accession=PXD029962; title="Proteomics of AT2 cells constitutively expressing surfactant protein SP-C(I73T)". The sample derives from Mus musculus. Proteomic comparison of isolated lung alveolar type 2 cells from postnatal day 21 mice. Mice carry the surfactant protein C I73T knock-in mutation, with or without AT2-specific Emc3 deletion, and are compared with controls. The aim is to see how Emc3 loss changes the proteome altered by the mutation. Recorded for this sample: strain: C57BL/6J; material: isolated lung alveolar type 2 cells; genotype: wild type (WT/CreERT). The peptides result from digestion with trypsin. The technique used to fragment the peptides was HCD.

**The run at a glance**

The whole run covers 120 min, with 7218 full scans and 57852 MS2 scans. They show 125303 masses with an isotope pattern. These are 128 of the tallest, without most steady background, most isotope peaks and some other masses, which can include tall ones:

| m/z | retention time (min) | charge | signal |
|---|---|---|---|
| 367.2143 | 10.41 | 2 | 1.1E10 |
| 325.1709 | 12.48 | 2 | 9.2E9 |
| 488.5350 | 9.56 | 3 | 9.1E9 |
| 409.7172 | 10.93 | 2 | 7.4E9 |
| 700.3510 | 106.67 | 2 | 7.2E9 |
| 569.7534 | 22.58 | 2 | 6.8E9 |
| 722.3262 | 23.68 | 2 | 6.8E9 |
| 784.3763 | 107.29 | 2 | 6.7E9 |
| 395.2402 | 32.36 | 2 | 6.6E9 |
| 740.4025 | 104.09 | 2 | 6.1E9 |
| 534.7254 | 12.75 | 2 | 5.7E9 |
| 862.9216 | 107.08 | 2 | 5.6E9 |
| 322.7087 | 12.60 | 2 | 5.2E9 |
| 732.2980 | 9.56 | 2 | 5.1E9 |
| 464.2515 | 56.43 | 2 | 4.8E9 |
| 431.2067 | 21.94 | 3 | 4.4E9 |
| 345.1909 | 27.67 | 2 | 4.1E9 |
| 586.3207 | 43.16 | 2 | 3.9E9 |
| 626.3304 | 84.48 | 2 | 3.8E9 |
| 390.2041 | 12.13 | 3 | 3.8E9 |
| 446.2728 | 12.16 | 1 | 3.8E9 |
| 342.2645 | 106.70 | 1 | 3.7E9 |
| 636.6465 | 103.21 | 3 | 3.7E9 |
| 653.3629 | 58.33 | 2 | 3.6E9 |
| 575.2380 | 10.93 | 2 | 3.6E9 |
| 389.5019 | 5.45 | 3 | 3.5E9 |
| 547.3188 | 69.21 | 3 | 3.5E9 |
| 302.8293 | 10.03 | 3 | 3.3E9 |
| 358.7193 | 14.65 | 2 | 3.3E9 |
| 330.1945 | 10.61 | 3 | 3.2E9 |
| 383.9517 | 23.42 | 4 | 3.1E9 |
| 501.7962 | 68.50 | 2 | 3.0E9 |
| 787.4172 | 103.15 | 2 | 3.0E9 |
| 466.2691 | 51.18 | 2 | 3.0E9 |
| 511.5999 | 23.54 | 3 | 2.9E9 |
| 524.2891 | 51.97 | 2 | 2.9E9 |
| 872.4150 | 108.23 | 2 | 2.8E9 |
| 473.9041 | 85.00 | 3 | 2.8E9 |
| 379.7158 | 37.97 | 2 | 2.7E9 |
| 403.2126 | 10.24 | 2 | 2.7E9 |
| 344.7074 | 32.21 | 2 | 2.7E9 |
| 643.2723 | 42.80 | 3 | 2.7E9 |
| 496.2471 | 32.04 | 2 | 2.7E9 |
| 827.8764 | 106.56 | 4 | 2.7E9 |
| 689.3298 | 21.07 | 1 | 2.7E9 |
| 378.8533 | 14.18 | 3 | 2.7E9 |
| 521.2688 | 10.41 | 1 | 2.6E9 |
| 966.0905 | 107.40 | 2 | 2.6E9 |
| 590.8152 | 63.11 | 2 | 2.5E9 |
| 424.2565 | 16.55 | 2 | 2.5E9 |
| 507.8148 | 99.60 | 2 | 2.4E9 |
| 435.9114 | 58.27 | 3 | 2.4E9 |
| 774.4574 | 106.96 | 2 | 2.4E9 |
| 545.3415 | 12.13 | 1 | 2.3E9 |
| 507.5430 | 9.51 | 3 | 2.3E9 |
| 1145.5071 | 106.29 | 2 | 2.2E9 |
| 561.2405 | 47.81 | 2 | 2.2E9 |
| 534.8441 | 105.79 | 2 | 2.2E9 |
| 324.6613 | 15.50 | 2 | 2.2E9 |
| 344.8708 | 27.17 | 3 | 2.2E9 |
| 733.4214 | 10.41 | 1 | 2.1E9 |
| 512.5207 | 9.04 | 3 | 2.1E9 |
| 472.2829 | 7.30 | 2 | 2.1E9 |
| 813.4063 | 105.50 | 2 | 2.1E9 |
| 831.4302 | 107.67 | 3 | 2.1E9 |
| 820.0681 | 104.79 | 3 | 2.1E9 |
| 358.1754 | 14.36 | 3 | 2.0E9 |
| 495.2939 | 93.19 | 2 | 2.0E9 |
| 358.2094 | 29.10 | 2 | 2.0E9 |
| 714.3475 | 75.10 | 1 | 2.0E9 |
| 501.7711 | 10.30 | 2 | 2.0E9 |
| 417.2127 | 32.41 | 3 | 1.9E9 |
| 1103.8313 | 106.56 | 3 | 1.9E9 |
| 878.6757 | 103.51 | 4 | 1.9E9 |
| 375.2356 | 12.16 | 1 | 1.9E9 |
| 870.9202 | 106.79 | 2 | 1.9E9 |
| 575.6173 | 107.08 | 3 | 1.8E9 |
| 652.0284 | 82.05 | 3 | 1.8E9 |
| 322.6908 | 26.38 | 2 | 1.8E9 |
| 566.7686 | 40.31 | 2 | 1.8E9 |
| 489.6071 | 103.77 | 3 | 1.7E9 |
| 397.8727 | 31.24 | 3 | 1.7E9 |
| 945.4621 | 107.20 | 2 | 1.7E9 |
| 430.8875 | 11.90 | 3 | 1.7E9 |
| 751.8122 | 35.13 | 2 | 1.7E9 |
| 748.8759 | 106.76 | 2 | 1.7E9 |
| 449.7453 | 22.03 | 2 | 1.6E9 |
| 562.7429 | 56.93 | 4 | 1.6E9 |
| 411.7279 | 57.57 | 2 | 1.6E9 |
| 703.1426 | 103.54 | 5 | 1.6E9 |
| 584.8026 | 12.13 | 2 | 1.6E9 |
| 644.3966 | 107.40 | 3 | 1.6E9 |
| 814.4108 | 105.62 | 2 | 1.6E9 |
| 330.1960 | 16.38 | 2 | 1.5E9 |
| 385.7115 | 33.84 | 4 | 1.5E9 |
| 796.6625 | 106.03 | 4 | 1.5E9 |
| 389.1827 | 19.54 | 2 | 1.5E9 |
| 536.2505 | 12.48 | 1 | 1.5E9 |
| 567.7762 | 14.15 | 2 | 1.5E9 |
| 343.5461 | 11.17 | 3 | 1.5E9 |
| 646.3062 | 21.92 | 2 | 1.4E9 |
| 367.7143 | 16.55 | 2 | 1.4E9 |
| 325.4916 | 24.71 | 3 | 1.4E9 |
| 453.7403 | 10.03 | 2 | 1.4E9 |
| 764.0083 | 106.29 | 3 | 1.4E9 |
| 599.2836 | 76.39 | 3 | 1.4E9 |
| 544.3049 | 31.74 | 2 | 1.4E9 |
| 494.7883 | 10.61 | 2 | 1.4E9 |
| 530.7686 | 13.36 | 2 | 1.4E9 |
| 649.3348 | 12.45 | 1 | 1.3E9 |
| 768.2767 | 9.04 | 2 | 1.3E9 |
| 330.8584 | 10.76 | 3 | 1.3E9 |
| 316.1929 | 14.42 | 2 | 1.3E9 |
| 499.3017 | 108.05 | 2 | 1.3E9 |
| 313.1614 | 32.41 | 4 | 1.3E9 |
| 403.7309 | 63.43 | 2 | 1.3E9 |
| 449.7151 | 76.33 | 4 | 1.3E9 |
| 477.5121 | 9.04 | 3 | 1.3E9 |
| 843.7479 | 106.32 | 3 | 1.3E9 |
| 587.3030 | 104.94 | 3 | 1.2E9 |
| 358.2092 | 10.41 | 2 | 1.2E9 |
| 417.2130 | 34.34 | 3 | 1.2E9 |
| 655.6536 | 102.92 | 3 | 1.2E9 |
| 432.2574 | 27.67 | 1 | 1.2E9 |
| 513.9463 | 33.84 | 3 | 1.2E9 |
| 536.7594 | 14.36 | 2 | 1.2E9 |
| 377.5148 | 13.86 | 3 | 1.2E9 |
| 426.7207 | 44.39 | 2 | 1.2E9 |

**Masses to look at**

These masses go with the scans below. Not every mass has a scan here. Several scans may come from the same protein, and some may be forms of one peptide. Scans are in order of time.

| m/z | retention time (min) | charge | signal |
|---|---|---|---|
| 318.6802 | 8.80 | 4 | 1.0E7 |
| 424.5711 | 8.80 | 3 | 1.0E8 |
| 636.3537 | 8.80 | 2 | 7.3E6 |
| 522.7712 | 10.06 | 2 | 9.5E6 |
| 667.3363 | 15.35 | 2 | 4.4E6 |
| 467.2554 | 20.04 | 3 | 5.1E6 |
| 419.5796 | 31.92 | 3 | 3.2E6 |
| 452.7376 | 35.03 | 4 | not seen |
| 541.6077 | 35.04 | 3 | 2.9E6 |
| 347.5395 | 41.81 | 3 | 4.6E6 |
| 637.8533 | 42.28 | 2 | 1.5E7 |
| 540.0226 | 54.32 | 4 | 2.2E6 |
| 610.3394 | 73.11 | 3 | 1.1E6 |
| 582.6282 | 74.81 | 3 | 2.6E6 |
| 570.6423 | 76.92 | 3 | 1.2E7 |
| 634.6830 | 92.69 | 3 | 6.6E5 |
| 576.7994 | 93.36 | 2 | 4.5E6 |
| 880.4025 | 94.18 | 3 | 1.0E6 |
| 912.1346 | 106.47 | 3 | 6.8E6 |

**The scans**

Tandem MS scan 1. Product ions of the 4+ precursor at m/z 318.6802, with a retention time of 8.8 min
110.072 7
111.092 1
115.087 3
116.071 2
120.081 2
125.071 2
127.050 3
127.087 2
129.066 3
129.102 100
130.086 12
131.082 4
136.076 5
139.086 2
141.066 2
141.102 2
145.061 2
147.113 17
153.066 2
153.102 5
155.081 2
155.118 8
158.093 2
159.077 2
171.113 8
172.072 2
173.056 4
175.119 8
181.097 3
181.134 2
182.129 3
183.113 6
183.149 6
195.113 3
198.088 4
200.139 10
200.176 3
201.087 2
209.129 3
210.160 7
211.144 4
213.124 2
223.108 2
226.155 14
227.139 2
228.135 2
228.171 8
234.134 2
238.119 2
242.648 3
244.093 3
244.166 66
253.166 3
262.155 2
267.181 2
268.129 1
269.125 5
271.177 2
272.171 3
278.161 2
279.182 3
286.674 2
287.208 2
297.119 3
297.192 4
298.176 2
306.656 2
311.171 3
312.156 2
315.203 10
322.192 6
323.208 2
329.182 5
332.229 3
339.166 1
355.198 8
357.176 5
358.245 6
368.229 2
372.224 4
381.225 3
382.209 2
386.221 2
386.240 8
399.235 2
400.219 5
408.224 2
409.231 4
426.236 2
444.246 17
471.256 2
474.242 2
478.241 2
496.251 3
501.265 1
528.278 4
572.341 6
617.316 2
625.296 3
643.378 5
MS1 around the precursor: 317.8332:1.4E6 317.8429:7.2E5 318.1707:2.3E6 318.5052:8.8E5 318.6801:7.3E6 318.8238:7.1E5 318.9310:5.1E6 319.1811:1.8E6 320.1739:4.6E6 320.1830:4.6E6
Matches:
1. KVSADGAAKAEPK - secure
Interpreted peaks:
- y1-H2O, 129.102
- y1-NH3, 130.086
- y1, 147.113
- a2, 200.176
- b2-H2O, 210.160
- b2-NH3, 211.144
- y2-H2O, 226.155
- y2-NH3, 227.139
- b2, 228.171
- internal ADG, 244.093
- y2, 244.166
- internal AAK, 271.177
- y5-NH3 2+, 278.161
- y5 2+, 286.674
- a3, 287.208
- b3-H2O, 297.192
- b3-NH3, 298.176
- b7-NH3 2+, 306.656
- internal KAE-H2O, 311.171
- b3, 315.203
- y6 2+, 322.192
- internal KAE, 329.182
- y3-H2O, 355.198
- a4, 358.245
- b4-H2O, 368.229
- y8 2+, 386.221
- b4, 386.240
- internal AKAE, 400.219
- y4-H2O, 426.236
- y4, 444.246
- b5, 501.265
- y5, 572.341
- y6, 643.378

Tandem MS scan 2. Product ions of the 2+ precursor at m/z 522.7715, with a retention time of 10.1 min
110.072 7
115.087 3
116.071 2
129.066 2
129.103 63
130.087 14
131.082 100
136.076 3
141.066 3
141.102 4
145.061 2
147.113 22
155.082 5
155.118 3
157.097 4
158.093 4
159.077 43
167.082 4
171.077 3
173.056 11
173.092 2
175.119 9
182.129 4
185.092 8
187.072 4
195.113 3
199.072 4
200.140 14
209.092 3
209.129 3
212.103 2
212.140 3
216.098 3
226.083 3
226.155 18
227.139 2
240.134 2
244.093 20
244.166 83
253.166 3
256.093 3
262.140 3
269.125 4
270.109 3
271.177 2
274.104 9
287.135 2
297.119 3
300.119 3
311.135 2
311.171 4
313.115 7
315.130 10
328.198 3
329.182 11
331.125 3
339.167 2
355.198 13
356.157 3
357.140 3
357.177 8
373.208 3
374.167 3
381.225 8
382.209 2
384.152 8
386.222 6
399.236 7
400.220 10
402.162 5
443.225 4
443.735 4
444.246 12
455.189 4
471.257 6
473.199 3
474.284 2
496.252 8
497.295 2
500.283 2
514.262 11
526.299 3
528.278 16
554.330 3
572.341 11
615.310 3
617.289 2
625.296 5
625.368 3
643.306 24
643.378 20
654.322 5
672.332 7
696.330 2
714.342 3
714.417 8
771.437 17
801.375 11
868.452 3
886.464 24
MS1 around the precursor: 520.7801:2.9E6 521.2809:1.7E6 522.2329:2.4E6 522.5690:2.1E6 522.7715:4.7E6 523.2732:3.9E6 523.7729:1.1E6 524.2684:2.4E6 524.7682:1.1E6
Compared with scan 1, this peptide measures about 227.16 Da lighter. Recurring here: scan 1's y1, y2, y4, y5, y6 and y8 2+. Shifted by that mass: scan 1's b4 to 159.077 (b2 here), b5 to 274.104 (b3 here).
Matches:
1. SADGAAKAEPK - secure
Interpreted peaks:
- internal GA, 129.066
- y1-H2O, 129.103
- y1-NH3, 130.087
- a2, 131.082
- b2-H2O, 141.066
- internal DG-CO, 145.061
- y1, 147.113
- b2, 159.077
- internal DG, 173.056
- internal AD, 187.072
- internal AK, 200.140
- y2-H2O, 226.155
- y2-NH3, 227.139
- internal ADG, 244.093
- y2, 244.166
- b3-H2O, 256.093
- internal AAK, 271.177
- b3, 274.104
- internal KAE-H2O, 311.171
- b4-H2O, 313.115
- internal ADGA, 315.130
- internal GAAK, 328.198
- internal KAE, 329.182
- b4, 331.125
- y3-H2O, 355.198
- y3, 373.208
- a5, 374.167
- b5-H2O, 384.152
- y8 2+, 386.222
- internal AKAE, 400.220
- b5, 402.162
- y9 2+, 443.735
- y4, 444.246
- b6-H2O, 455.189
- b6, 473.199
- p-NH3 2+, 514.262
- y5-H2O, 554.330
- y5, 572.341
- y6-H2O, 625.368
- y6, 643.378
- b8-H2O, 654.322
- b8, 672.332
- y7, 714.417
- y8, 771.437
- b9, 801.375
- y9-H2O, 868.452
- y9, 886.464

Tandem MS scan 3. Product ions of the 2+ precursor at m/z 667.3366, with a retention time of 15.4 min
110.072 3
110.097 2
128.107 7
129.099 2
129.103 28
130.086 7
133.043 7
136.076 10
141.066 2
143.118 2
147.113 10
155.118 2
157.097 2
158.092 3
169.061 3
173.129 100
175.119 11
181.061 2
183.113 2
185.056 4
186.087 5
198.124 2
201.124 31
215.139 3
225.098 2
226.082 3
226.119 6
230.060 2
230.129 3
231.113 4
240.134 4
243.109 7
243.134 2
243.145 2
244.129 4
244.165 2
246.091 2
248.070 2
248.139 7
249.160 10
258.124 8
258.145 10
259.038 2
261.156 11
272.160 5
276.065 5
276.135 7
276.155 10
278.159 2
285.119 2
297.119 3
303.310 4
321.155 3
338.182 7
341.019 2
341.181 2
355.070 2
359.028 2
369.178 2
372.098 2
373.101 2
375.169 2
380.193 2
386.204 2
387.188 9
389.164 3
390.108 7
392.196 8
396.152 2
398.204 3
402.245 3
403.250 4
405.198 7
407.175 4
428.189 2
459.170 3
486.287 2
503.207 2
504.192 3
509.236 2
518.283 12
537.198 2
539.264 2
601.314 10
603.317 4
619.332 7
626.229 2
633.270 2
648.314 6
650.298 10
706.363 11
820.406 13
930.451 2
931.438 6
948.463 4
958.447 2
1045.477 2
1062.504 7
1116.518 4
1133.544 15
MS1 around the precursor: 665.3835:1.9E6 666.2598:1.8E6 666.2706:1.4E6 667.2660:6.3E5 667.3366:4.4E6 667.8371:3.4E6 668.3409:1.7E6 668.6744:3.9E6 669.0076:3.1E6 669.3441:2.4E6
Matches:
1. TVANQNSTLEEK - secure
Interpreted peaks:
- y1-H2O, 129.103
- y1-NH3, 130.086
- y1, 147.113
- internal AN-CO, 158.092
- a2, 173.129
- b2-H2O, 183.113
- internal AN, 186.087
- b2, 201.124
- internal TL, 215.139
- internal NQ, 243.109
- internal LE, 243.134
- a3, 244.165
- y2-H2O, 258.145
- b3, 272.160
- y2, 276.155
- b4-NH3, 369.178
- b4, 386.204
- y3-H2O, 387.188
- y3, 405.198
- internal ANQN, 428.189
- y4, 518.283
- y5-H2O, 601.314
- y5, 619.332
- y6, 706.363
- y7, 820.406
- y8-H2O, 930.451
- y8-NH3, 931.438
- y8, 948.463
- y9-NH3, 1045.477
- y9, 1062.504
- y10-NH3, 1116.518
- y10, 1133.544

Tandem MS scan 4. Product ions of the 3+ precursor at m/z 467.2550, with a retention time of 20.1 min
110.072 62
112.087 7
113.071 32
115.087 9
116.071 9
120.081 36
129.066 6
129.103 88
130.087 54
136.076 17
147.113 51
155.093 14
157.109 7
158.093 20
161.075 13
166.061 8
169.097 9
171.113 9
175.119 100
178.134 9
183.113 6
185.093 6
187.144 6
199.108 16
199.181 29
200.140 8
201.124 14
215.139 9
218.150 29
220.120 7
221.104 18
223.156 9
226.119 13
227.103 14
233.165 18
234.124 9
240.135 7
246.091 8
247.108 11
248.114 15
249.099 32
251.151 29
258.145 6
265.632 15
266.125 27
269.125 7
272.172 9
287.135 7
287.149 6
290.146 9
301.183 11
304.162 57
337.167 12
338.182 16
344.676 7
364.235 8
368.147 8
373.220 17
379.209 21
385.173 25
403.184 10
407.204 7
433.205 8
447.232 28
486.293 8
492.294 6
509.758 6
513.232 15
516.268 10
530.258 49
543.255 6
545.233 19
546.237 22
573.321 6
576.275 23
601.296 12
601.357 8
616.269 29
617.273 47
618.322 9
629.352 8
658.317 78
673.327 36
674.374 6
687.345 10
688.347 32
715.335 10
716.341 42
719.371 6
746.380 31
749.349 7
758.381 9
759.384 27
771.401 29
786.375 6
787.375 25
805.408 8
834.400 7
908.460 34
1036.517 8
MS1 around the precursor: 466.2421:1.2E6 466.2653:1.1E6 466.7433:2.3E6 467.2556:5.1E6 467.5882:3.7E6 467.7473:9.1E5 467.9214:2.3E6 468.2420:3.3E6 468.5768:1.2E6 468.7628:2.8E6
Matches:
1. ILHQHLGAPEER - secure
Interpreted peaks:
- imm. H, 110.072
- imm. R-NH3, 112.087
- y1-H2O, 157.109
- y1-NH3, 158.093
- y1, 175.119
- a2, 199.181
- internal GAP, 226.119
- y4 2+, 265.632
- y2-NH3, 287.135
- y2, 304.162
- b3, 364.235
- internal LHQ, 379.209
- internal HQH, 403.184
- y3, 433.205
- b4, 492.294
- y9-H2O 2+, 509.758
- y4-NH3, 513.232
- internal LHQH, 516.268
- y4, 530.258
- y5, 601.296
- a5, 601.357
- b5, 629.352
- y6, 658.317
- y7, 771.401
- y8, 908.460
- y9, 1036.517

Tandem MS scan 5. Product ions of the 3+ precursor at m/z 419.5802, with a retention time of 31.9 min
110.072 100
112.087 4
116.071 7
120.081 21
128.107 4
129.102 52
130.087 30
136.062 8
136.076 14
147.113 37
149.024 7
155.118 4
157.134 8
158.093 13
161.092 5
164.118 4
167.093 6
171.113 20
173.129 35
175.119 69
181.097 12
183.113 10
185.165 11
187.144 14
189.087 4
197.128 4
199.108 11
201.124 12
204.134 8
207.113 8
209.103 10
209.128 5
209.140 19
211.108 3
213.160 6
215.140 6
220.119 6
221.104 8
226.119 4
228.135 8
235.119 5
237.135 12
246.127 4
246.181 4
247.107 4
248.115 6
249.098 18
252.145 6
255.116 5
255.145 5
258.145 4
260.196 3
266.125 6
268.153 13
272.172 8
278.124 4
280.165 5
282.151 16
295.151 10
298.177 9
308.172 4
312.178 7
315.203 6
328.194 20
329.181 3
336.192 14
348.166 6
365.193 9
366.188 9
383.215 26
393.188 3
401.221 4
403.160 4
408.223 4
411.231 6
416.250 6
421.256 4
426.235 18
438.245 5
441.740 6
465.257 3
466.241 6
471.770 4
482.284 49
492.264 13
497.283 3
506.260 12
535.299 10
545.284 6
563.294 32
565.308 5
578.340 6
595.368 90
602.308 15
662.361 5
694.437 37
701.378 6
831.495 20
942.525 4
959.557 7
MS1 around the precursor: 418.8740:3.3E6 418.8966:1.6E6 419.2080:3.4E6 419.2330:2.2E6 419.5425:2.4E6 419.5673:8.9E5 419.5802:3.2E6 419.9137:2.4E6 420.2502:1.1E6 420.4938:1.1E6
Matches:
1. PTVQHVLVAHR - secure
Interpreted peaks:
- imm. H, 110.072
- imm. R-NH3, 112.087
- y1-NH3, 158.093
- a2, 171.113
- internal TV-CO, 173.129
- y1, 175.119
- b2-H2O, 181.097
- internal TV-H2O, 183.113
- internal VL-CO, 185.165
- b2, 199.108
- internal TV, 201.124
- internal AH, 209.103
- internal HV-CO, 209.140
- internal VL, 213.160
- internal VQ, 228.135
- internal HV, 237.135
- internal QH, 266.125
- b3-H2O, 280.165
- b5 2+, 282.151
- y2-NH3, 295.151
- b3, 298.177
- internal VAH, 308.172
- y2, 312.178
- internal TVQ, 329.181
- internal VQH, 365.193
- y3-NH3, 366.188
- y3, 383.215
- b4-H2O, 408.223
- y7 2+, 416.250
- internal LVAH, 421.256
- b4, 426.235
- y4-NH3, 465.257
- internal TVQH, 466.241
- y8-NH3 2+, 471.770
- y4, 482.284
- a5, 535.299
- b5-H2O, 545.284
- b5, 563.294
- y5-NH3, 578.340
- y5, 595.368
- b6, 662.361
- y6, 694.437
- y7, 831.495
- y8-NH3, 942.525
- y8, 959.557

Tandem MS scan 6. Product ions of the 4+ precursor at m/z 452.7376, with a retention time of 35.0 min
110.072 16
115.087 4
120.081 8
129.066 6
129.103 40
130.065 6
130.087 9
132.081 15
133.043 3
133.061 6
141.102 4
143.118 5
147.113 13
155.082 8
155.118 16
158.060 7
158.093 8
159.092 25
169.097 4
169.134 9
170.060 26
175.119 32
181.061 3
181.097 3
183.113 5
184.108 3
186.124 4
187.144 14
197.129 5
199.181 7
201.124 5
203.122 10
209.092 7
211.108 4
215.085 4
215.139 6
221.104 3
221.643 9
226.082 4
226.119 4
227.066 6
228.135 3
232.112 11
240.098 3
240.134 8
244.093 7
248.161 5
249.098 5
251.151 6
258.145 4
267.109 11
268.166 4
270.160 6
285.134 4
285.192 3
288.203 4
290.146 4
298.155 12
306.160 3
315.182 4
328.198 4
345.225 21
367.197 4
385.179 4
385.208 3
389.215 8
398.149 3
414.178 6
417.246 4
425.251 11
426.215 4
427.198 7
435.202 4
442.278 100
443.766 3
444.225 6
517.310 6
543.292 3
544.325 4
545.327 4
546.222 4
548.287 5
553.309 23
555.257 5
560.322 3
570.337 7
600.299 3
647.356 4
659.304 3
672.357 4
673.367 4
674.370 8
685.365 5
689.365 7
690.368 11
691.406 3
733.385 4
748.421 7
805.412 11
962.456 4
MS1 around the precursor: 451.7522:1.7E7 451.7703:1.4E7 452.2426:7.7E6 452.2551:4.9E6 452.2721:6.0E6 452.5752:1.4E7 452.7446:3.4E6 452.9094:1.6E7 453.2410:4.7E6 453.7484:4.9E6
Matches:
1. LLNKFTENDSEKVDR - probable
Interpreted peaks:
- imm. F, 120.081
- y1-NH3, 158.093
- y1, 175.119
- a2, 199.181
- y2, 290.146
- y6 2+, 367.197
- y3, 389.215
- y4, 517.310
- y6, 733.385
- y8, 962.456
Apparently also in the isolation window: WKEVQDQPGLR, charge 3, m/z 452.58; its peaks: y2 288.203, b2 315.182, y3 345.225, y4 442.278, b3 444.225, b4 543.292, y5 570.337, y6 685.365

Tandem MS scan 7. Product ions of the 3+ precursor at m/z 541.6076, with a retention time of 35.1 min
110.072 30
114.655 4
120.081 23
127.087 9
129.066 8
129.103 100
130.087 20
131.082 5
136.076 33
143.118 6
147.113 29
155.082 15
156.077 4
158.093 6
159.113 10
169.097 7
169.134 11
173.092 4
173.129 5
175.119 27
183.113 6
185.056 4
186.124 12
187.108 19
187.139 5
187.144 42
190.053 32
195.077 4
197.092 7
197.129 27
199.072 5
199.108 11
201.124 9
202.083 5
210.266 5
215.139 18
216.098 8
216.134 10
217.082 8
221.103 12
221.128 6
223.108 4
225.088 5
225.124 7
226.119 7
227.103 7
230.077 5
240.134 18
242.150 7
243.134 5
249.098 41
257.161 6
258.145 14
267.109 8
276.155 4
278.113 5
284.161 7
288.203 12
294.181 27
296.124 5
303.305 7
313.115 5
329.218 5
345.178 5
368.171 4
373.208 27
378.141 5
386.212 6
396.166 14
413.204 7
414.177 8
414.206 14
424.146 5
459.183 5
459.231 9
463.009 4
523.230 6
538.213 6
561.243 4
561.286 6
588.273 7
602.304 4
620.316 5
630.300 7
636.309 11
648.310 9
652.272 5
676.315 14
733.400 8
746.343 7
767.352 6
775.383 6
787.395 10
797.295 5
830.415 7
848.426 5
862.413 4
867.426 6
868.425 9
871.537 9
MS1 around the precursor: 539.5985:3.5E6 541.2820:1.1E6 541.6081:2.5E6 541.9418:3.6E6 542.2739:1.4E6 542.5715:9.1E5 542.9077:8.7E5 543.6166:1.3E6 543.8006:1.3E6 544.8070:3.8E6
Matches:
1. RPYGSSLSVDTSPEK - secure
Interpreted peaks:
- y1-H2O, 129.103
- y1-NH3, 130.087
- imm. Y, 136.076
- y1, 147.113
- y3 2+, 187.108
- y2-H2O, 258.145
- y2, 276.155
- y3, 373.208
- a6, 620.316
- b6-H2O, 630.300
- b6, 648.310
- y6, 676.315
- y7, 775.383
- b8-H2O, 830.415
- b8, 848.426
- y8, 862.413

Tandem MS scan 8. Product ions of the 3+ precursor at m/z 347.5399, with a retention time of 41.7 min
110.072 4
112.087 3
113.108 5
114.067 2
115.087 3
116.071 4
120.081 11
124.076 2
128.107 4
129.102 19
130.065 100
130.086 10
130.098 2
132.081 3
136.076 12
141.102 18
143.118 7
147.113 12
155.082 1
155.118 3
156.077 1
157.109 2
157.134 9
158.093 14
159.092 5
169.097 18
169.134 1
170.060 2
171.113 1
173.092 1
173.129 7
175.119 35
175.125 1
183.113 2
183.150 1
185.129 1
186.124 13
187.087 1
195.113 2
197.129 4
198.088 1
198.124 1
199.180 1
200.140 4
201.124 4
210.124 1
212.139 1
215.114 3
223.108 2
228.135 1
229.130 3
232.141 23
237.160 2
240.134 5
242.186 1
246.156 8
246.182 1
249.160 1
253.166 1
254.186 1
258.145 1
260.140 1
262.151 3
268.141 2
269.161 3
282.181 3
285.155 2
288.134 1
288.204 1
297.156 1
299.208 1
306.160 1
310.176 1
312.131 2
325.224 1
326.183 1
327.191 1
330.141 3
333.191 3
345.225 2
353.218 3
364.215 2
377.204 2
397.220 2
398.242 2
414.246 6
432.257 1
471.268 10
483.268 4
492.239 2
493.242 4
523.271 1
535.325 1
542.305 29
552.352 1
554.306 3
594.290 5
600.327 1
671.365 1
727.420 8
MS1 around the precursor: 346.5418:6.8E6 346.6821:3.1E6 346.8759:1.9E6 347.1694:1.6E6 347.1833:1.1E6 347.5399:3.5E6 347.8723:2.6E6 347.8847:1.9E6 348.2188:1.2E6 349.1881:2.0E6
Matches: unidentified

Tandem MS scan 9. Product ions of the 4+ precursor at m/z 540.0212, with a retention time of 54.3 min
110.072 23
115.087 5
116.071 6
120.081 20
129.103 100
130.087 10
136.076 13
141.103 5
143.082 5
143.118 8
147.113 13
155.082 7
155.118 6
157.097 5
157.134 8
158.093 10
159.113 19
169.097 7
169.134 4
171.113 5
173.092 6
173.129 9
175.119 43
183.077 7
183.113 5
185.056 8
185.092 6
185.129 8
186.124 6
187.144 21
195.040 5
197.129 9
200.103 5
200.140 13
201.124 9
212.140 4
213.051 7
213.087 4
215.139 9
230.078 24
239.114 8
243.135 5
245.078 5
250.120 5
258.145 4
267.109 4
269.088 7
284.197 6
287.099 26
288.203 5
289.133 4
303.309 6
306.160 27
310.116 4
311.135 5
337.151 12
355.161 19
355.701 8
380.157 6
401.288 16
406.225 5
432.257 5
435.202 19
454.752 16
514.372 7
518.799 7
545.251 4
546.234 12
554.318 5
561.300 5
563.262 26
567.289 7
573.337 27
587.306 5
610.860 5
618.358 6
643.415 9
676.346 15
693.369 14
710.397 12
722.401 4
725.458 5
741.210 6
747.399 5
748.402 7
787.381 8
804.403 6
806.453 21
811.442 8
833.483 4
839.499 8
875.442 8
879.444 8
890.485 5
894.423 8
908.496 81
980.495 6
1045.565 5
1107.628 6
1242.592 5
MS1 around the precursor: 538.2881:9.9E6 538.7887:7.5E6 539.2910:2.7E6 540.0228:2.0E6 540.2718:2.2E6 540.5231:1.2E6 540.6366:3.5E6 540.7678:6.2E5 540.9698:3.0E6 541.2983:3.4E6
Matches:
1. KTLEDEAKTHEAQIQEMR - secure
Interpreted peaks:
- imm. H, 110.072
- y1-NH3, 158.093
- y1, 175.119
- b2-H2O, 212.140
- y2-NH3, 289.133
- y2, 306.160
- y3, 435.202
- y4-H2O, 545.251
- y4-NH3, 546.234
- y4, 563.262
- b5, 587.306
- y5, 676.346
- b7, 787.381
- y6, 804.403
- y7, 875.442
- y10, 1242.592

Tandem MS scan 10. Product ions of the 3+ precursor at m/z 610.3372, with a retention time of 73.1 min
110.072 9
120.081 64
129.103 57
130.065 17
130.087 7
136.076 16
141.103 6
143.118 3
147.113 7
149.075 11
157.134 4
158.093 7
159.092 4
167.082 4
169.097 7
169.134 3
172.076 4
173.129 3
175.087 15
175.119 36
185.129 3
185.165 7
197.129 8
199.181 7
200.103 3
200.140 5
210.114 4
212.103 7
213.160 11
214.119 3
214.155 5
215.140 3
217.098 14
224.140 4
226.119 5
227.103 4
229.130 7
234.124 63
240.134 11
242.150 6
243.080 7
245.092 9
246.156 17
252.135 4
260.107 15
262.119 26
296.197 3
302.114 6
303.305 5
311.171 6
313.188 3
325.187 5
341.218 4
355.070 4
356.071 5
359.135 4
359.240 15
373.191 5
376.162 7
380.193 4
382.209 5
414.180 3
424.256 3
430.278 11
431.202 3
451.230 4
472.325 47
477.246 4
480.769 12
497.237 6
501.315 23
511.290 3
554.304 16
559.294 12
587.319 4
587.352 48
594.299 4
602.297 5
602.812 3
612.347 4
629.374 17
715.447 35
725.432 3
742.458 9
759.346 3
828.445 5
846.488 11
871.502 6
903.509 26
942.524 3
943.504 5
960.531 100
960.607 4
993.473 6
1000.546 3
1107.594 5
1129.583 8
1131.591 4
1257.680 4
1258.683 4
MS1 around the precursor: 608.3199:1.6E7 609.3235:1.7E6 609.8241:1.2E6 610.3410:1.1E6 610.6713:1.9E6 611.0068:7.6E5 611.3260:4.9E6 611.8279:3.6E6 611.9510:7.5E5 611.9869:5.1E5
Matches:
1. MQLAKKEEELQAALAR - secure
Interpreted peaks:
- y1-NH3, 158.093
- y1, 175.119
- y2-NH3, 229.130
- b2-NH3, 243.080
- y2, 246.156
- b2, 260.107
- y3, 359.240
- b3, 373.191
- y4, 430.278
- y5, 501.315
- y6-NH3, 612.347
- y6, 629.374
- y7-NH3, 725.432
- y7, 742.458
- y8, 871.502
- y9, 1000.546
- y10, 1129.583
- y11, 1257.680
- y11 isotope, 1258.683

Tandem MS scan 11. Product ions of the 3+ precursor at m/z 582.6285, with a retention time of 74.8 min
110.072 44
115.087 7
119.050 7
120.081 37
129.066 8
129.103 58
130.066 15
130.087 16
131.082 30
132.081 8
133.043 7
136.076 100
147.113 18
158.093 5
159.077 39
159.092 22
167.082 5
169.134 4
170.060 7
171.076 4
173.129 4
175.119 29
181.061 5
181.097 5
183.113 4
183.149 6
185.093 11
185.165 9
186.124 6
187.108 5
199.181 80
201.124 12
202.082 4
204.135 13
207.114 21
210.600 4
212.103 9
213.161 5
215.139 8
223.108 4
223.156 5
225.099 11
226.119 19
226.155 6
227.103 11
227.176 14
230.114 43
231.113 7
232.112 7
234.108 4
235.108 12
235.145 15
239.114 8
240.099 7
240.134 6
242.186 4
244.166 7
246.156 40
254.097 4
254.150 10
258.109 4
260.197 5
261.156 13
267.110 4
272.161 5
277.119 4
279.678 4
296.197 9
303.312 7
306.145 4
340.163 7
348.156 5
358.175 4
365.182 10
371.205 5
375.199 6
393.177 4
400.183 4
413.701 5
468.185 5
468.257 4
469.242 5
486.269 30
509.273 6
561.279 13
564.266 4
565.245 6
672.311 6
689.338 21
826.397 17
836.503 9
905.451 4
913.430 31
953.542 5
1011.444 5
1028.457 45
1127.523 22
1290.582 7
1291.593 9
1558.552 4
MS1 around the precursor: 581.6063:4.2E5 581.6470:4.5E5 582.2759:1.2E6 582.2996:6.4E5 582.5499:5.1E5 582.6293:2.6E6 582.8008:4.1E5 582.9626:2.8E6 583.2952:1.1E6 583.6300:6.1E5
Matches:
1. LLSAAYVDSHQWEAR - secure
Interpreted peaks:
- imm. H, 110.072
- internal SA-CO, 131.082
- imm. Y, 136.076
- y1-NH3, 158.093
- internal SA, 159.077
- imm. W, 159.092
- internal LS-CO, 173.129
- y1, 175.119
- internal LS-H2O, 183.113
- a2, 199.181
- internal LS, 201.124
- internal AY-CO, 207.114
- internal SAA-H2O, 212.103
- internal SH, 225.099
- b2, 227.176
- internal SAA, 230.114
- internal AY, 235.108
- y2, 246.156
- internal LSA-H2O, 254.150
- internal LSA, 272.161
- b3-H2O, 296.197
- internal AAY, 306.145
- y3-NH3, 358.175
- y3, 375.199
- internal SAAY, 393.177
- y6 2+, 413.701
- internal DSHQ, 468.185
- y4, 561.279
- y9 2+, 564.266
- y5-NH3, 672.311
- y5, 689.338
- y6, 826.397
- y7, 913.430
- y8, 1028.457
- y9, 1127.523
- y10, 1290.582
- y10 isotope, 1291.593

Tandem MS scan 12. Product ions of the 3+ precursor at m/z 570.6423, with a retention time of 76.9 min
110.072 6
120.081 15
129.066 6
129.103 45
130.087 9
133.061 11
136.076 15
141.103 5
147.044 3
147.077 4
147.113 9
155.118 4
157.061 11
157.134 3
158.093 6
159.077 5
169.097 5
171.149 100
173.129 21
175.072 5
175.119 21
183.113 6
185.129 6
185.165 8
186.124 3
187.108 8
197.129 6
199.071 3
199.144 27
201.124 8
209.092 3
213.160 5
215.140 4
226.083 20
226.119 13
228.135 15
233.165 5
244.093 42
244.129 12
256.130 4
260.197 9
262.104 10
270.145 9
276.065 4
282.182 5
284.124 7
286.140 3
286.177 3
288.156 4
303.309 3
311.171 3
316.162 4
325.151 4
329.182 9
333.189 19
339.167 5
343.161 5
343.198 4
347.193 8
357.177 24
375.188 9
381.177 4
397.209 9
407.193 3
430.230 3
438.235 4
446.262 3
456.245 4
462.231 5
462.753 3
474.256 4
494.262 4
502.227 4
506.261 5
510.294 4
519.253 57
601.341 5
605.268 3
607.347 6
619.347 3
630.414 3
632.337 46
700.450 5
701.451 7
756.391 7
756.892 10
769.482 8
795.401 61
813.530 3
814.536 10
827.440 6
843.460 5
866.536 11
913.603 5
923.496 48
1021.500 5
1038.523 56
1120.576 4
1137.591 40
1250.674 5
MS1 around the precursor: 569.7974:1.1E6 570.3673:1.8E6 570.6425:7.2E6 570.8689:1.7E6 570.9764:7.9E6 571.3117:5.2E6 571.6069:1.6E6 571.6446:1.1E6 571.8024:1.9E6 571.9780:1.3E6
Matches:
1. VVSSSIVDKYIGESAR - secure
Interpreted peaks:
- imm. Y, 136.076
- internal SS-CO, 147.077
- internal SS-H2O, 157.061
- y1-NH3, 158.093
- internal SA, 159.077
- internal VS-H2O, 169.097
- a2, 171.149
- internal SI-CO, 173.129
- internal SS, 175.072
- y1, 175.119
- internal SI-H2O, 183.113
- internal IV-CO, 185.165
- internal VS, 187.108
- b2, 199.144
- internal SI, 201.124
- internal IV, 213.160
- internal SSS-H2O, 244.093
- internal DK, 244.129
- internal SSS, 262.104
- internal SSI-H2O, 270.145
- b3, 286.177
- internal SSI, 288.156
- y3-NH3, 316.162
- y3, 333.189
- internal VDK, 343.198
- internal SSSI, 375.188
- internal DKY, 407.193
- y4, 462.231
- y5-NH3, 502.227
- internal VDKY, 506.261
- y5, 519.253
- y6, 632.337
- y14 2+, 756.391
- y14 2+ isotope, 756.892
- y7, 795.401
- y8, 923.496
- y9-NH3, 1021.500
- y9, 1038.523
- y10, 1137.591
- y11, 1250.674

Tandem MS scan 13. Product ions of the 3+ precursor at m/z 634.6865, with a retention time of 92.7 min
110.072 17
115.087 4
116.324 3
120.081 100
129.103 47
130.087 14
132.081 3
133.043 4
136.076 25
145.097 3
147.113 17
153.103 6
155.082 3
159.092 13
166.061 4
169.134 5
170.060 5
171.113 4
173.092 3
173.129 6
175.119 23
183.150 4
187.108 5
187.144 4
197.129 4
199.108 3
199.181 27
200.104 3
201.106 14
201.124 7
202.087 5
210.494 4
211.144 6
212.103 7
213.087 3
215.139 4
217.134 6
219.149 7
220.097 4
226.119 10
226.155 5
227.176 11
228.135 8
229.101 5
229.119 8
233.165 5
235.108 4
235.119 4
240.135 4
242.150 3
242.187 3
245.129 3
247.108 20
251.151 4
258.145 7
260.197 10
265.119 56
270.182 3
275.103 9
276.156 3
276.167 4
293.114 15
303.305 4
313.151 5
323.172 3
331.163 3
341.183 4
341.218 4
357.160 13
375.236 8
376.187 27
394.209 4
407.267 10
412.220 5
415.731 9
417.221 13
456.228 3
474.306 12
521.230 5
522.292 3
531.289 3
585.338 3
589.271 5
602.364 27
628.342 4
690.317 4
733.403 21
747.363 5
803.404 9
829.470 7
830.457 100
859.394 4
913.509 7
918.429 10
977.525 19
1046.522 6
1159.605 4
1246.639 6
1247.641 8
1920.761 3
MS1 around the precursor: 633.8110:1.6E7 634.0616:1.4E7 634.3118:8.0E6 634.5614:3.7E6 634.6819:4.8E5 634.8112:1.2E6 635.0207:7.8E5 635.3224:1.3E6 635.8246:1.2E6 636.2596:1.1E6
Matches:
1. LIGTATVSLKDLTGDQNR - probable
Interpreted peaks:
- y1, 175.119
- a2, 199.181
- b2, 227.176
- y3, 417.221
- y5, 589.271
- y6, 690.317
- y7, 803.404
- y8, 918.429
- y9, 1046.522
- y10, 1159.605
- y11, 1246.639
- y11 isotope, 1247.641

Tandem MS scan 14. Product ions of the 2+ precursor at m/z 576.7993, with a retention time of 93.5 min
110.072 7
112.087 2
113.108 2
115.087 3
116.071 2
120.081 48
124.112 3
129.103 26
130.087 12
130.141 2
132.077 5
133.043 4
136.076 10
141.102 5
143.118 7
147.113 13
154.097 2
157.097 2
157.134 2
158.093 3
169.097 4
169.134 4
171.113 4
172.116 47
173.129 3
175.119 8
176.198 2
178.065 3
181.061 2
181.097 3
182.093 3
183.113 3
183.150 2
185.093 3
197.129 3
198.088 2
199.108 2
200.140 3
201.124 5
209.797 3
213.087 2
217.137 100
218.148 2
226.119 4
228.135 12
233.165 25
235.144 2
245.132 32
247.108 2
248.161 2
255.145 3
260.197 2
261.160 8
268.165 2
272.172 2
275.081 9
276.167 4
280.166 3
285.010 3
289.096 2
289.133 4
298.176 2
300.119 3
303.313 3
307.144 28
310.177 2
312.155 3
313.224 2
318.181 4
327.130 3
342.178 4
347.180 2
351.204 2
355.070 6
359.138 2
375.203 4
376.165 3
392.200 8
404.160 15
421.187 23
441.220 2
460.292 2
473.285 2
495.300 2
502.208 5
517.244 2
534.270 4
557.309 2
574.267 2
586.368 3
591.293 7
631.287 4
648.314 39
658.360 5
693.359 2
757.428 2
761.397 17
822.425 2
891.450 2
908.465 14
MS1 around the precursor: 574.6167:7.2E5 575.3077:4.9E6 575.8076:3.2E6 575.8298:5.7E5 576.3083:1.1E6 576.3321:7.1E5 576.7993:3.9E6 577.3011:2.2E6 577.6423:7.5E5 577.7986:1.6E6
Matches:
1. MIFLGGINC[+57.0215]K - uncertain
2. MIFIGGINC[+57.0215]K - uncertain
Interpreted peaks (first sequence):
- imm. F, 120.081
- y1-H2O, 129.103
- y1-NH3, 130.087
- imm. C(cam), 133.043
- internal LG-CO, 143.118
- y1, 147.113
- internal LG, 171.113
- internal IN-CO, 200.140
- a2, 217.137
- internal IN, 228.135
- internal IF-CO, 233.165
- b2, 245.132
- internal IF, 261.160
- internal NC[+57.0215], 275.081
- y2-H2O, 289.133
- y2, 307.144
- internal FLG, 318.181
- internal GGIN, 342.178
- internal FLGG, 375.203
- b3, 392.200
- y3-NH3, 404.160
- y3, 421.187
- y4-NH3, 517.244
- y4, 534.270
- y5-NH3, 574.267
- y5, 591.293
- y6-NH3, 631.287
- y6, 648.314
- y7, 761.397
- y8, 908.465

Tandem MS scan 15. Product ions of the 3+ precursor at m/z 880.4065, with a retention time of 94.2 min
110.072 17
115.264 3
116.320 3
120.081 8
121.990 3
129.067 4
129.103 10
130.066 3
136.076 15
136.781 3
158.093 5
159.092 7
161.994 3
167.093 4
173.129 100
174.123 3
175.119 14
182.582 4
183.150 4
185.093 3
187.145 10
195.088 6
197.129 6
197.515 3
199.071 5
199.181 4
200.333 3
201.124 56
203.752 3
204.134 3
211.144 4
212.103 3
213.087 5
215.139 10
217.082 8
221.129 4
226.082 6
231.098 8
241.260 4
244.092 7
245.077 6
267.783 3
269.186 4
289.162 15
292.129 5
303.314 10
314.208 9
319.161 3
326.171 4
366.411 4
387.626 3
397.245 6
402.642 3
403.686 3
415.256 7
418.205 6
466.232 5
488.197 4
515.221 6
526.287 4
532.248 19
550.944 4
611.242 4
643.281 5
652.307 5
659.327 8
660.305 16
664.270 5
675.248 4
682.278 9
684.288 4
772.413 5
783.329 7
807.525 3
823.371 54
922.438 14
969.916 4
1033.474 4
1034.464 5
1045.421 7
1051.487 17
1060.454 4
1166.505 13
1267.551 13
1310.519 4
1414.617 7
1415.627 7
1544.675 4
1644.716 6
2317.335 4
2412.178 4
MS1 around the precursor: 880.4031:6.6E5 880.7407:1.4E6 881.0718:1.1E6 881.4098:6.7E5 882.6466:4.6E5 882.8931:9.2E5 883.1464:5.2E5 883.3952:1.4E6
Matches:
1. SLLTEADAGHTEFTDEVYQNENR - secure
Interpreted peaks:
- imm. H, 110.072
- imm. F, 120.081
- internal AG, 129.067
- imm. Y, 136.076
- y1-NH3, 158.093
- internal GH-CO, 167.093
- a2, 173.129
- y1, 175.119
- internal LT-CO, 187.145
- internal GH, 195.088
- internal LT-H2O, 197.129
- internal TD-H2O, 199.071
- b2, 201.124
- internal TE-H2O, 213.087
- internal LT, 215.139
- internal TD, 217.082
- internal NE-H2O, 226.082
- internal TE, 231.098
- internal NE, 244.092
- internal DE, 245.077
- y2, 289.162
- internal YQ, 292.129
- b3, 314.208
- b4-H2O, 397.245
- b4, 415.256
- y3, 418.205
- y4-NH3, 515.221
- b5-H2O, 526.287
- y4, 532.248
- y5-NH3, 643.281
- y5, 660.305
- y6, 823.371
- y7, 922.438
- y8-H2O, 1033.474
- y8-NH3, 1034.464
- y8, 1051.487
- y9, 1166.505
- y10, 1267.551
- y11, 1414.617
- y11 isotope, 1415.627
- y13, 1644.716

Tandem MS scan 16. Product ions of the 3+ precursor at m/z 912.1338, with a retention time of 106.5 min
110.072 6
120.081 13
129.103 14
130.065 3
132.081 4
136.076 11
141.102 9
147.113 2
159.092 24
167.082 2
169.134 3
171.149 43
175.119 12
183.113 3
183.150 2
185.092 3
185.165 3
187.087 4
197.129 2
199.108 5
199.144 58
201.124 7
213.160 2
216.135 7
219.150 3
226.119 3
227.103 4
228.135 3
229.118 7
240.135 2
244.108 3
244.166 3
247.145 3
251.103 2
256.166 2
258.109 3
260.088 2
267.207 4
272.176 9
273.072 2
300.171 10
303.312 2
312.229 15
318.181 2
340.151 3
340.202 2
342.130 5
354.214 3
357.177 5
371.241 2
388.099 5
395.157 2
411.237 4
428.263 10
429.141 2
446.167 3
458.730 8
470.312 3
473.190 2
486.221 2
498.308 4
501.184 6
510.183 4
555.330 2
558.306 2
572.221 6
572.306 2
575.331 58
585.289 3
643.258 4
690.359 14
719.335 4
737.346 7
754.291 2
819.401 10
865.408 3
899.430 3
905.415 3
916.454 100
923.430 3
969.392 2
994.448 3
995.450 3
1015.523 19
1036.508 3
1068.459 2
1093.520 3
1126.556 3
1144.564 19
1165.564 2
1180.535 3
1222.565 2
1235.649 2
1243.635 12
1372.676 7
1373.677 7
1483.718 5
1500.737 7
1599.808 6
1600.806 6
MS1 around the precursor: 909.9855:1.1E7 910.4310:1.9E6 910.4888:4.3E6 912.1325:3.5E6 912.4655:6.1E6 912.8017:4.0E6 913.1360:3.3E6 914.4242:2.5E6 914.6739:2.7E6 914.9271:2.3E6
Matches:
1. VVLWGSDYSKVQEVEVPEDFGPVR - secure
Interpreted peaks:
- imm. F, 120.081
- imm. Y, 136.076
- imm. W, 159.092
- internal VP-CO, 169.134
- a2, 171.149
- y1, 175.119
- internal VL-CO, 185.165
- internal VP, 197.129
- internal PE-CO, 199.108
- b2, 199.144
- internal EV-CO, 201.124
- internal VL, 213.160
- internal SK, 216.135
- internal PE, 227.103
- internal VQ, 228.135
- internal EV, 229.118
- internal WG, 244.108
- internal YS, 251.103
- internal QE, 258.109
- internal GSD, 260.088
- internal LW-CO, 272.176
- internal LW, 300.171
- b3, 312.229
- internal PED, 342.130
- y3-NH3, 354.214
- internal VQE, 357.177
- y3, 371.241
- y4-NH3, 411.237
- y4, 428.263
- internal WGSD, 446.167
- y8 2+, 458.730
- a4, 470.312
- internal QEVE, 486.221
- b4, 498.308
- b5, 555.330
- y5-NH3, 558.306
- y5, 575.331
- y6, 690.359
- y7, 819.401
- y8-NH3, 899.430
- y8, 916.454
- y9, 1015.523
- y10-H2O, 1126.556
- y10, 1144.564
- y11, 1243.635
- y12, 1372.676
- y12 isotope, 1373.677
- y13-NH3, 1483.718
- y13, 1500.737
- y14, 1599.808
- y14 isotope, 1600.806

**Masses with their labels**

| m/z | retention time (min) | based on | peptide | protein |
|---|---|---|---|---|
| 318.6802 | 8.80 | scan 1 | KVSADGAAKAEPK | Hmgn1 |
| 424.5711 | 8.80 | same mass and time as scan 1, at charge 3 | KVSADGAAKAEPK | Hmgn1 |
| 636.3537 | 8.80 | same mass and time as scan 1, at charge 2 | KVSADGAAKAEPK | Hmgn1 |
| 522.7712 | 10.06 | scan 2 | SADGAAKAEPK | Hmgn1 |
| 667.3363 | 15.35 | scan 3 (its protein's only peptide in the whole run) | TVANQNSTLEEK | Dzip1l (rests on one peptide) |
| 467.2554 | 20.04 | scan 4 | ILHQHLGAPEER | Myof |
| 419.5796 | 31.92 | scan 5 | PTVQHVLVAHR | Acss1 |
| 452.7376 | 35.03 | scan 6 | LLNKFTENDSEKVDR | Ctnnbl1 |
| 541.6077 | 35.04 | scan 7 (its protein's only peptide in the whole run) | RPYGSSLSVDTSPEK | Usp6nl (rests on one peptide) |
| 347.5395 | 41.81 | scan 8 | not assigned | - |
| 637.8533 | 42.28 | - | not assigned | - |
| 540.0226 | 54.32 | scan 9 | KTLEDEAKTHEAQIQEMR | Myh9 |
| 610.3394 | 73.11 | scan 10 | MQLAKKEEELQAALAR | Myh9 (or a close relative) |
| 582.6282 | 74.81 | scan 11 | LLSAAYVDSHQWEAR | Mrps27 |
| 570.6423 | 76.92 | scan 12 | VVSSSIVDKYIGESAR | Psmc6 |
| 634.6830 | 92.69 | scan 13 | LIGTATVSLKDLTGDQNR | a variant or close relative of Myof |
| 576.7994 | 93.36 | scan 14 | MIFLGGINC[+57.0215]K (I or L uncertain) | Ugt1a6 |
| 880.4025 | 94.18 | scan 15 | SLLTEADAGHTEFTDEVYQNENR | Myof |
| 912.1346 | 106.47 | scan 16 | VVLWGSDYSKVQEVEVPEDFGPVR | Eml2 |

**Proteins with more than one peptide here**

- Scans 1 and 2: 2 peptides of Non-histone chromosomal protein HMG-14 (Hmgn1, P18608). These scans cover residues 5-17 of its 96 residues.
- Scans 4, 13 and 15: 3 peptides of Myoferlin (Myof, Q69ZN7) or of its close relatives.
- Scans 9 and 10: 2 peptides of Myosin-9 (Myh9, Q8VDD5). These scans cover residues 1076-1091 and 1174-1191 of its 1960 residues. 1 of the peptides could also come from a close relative.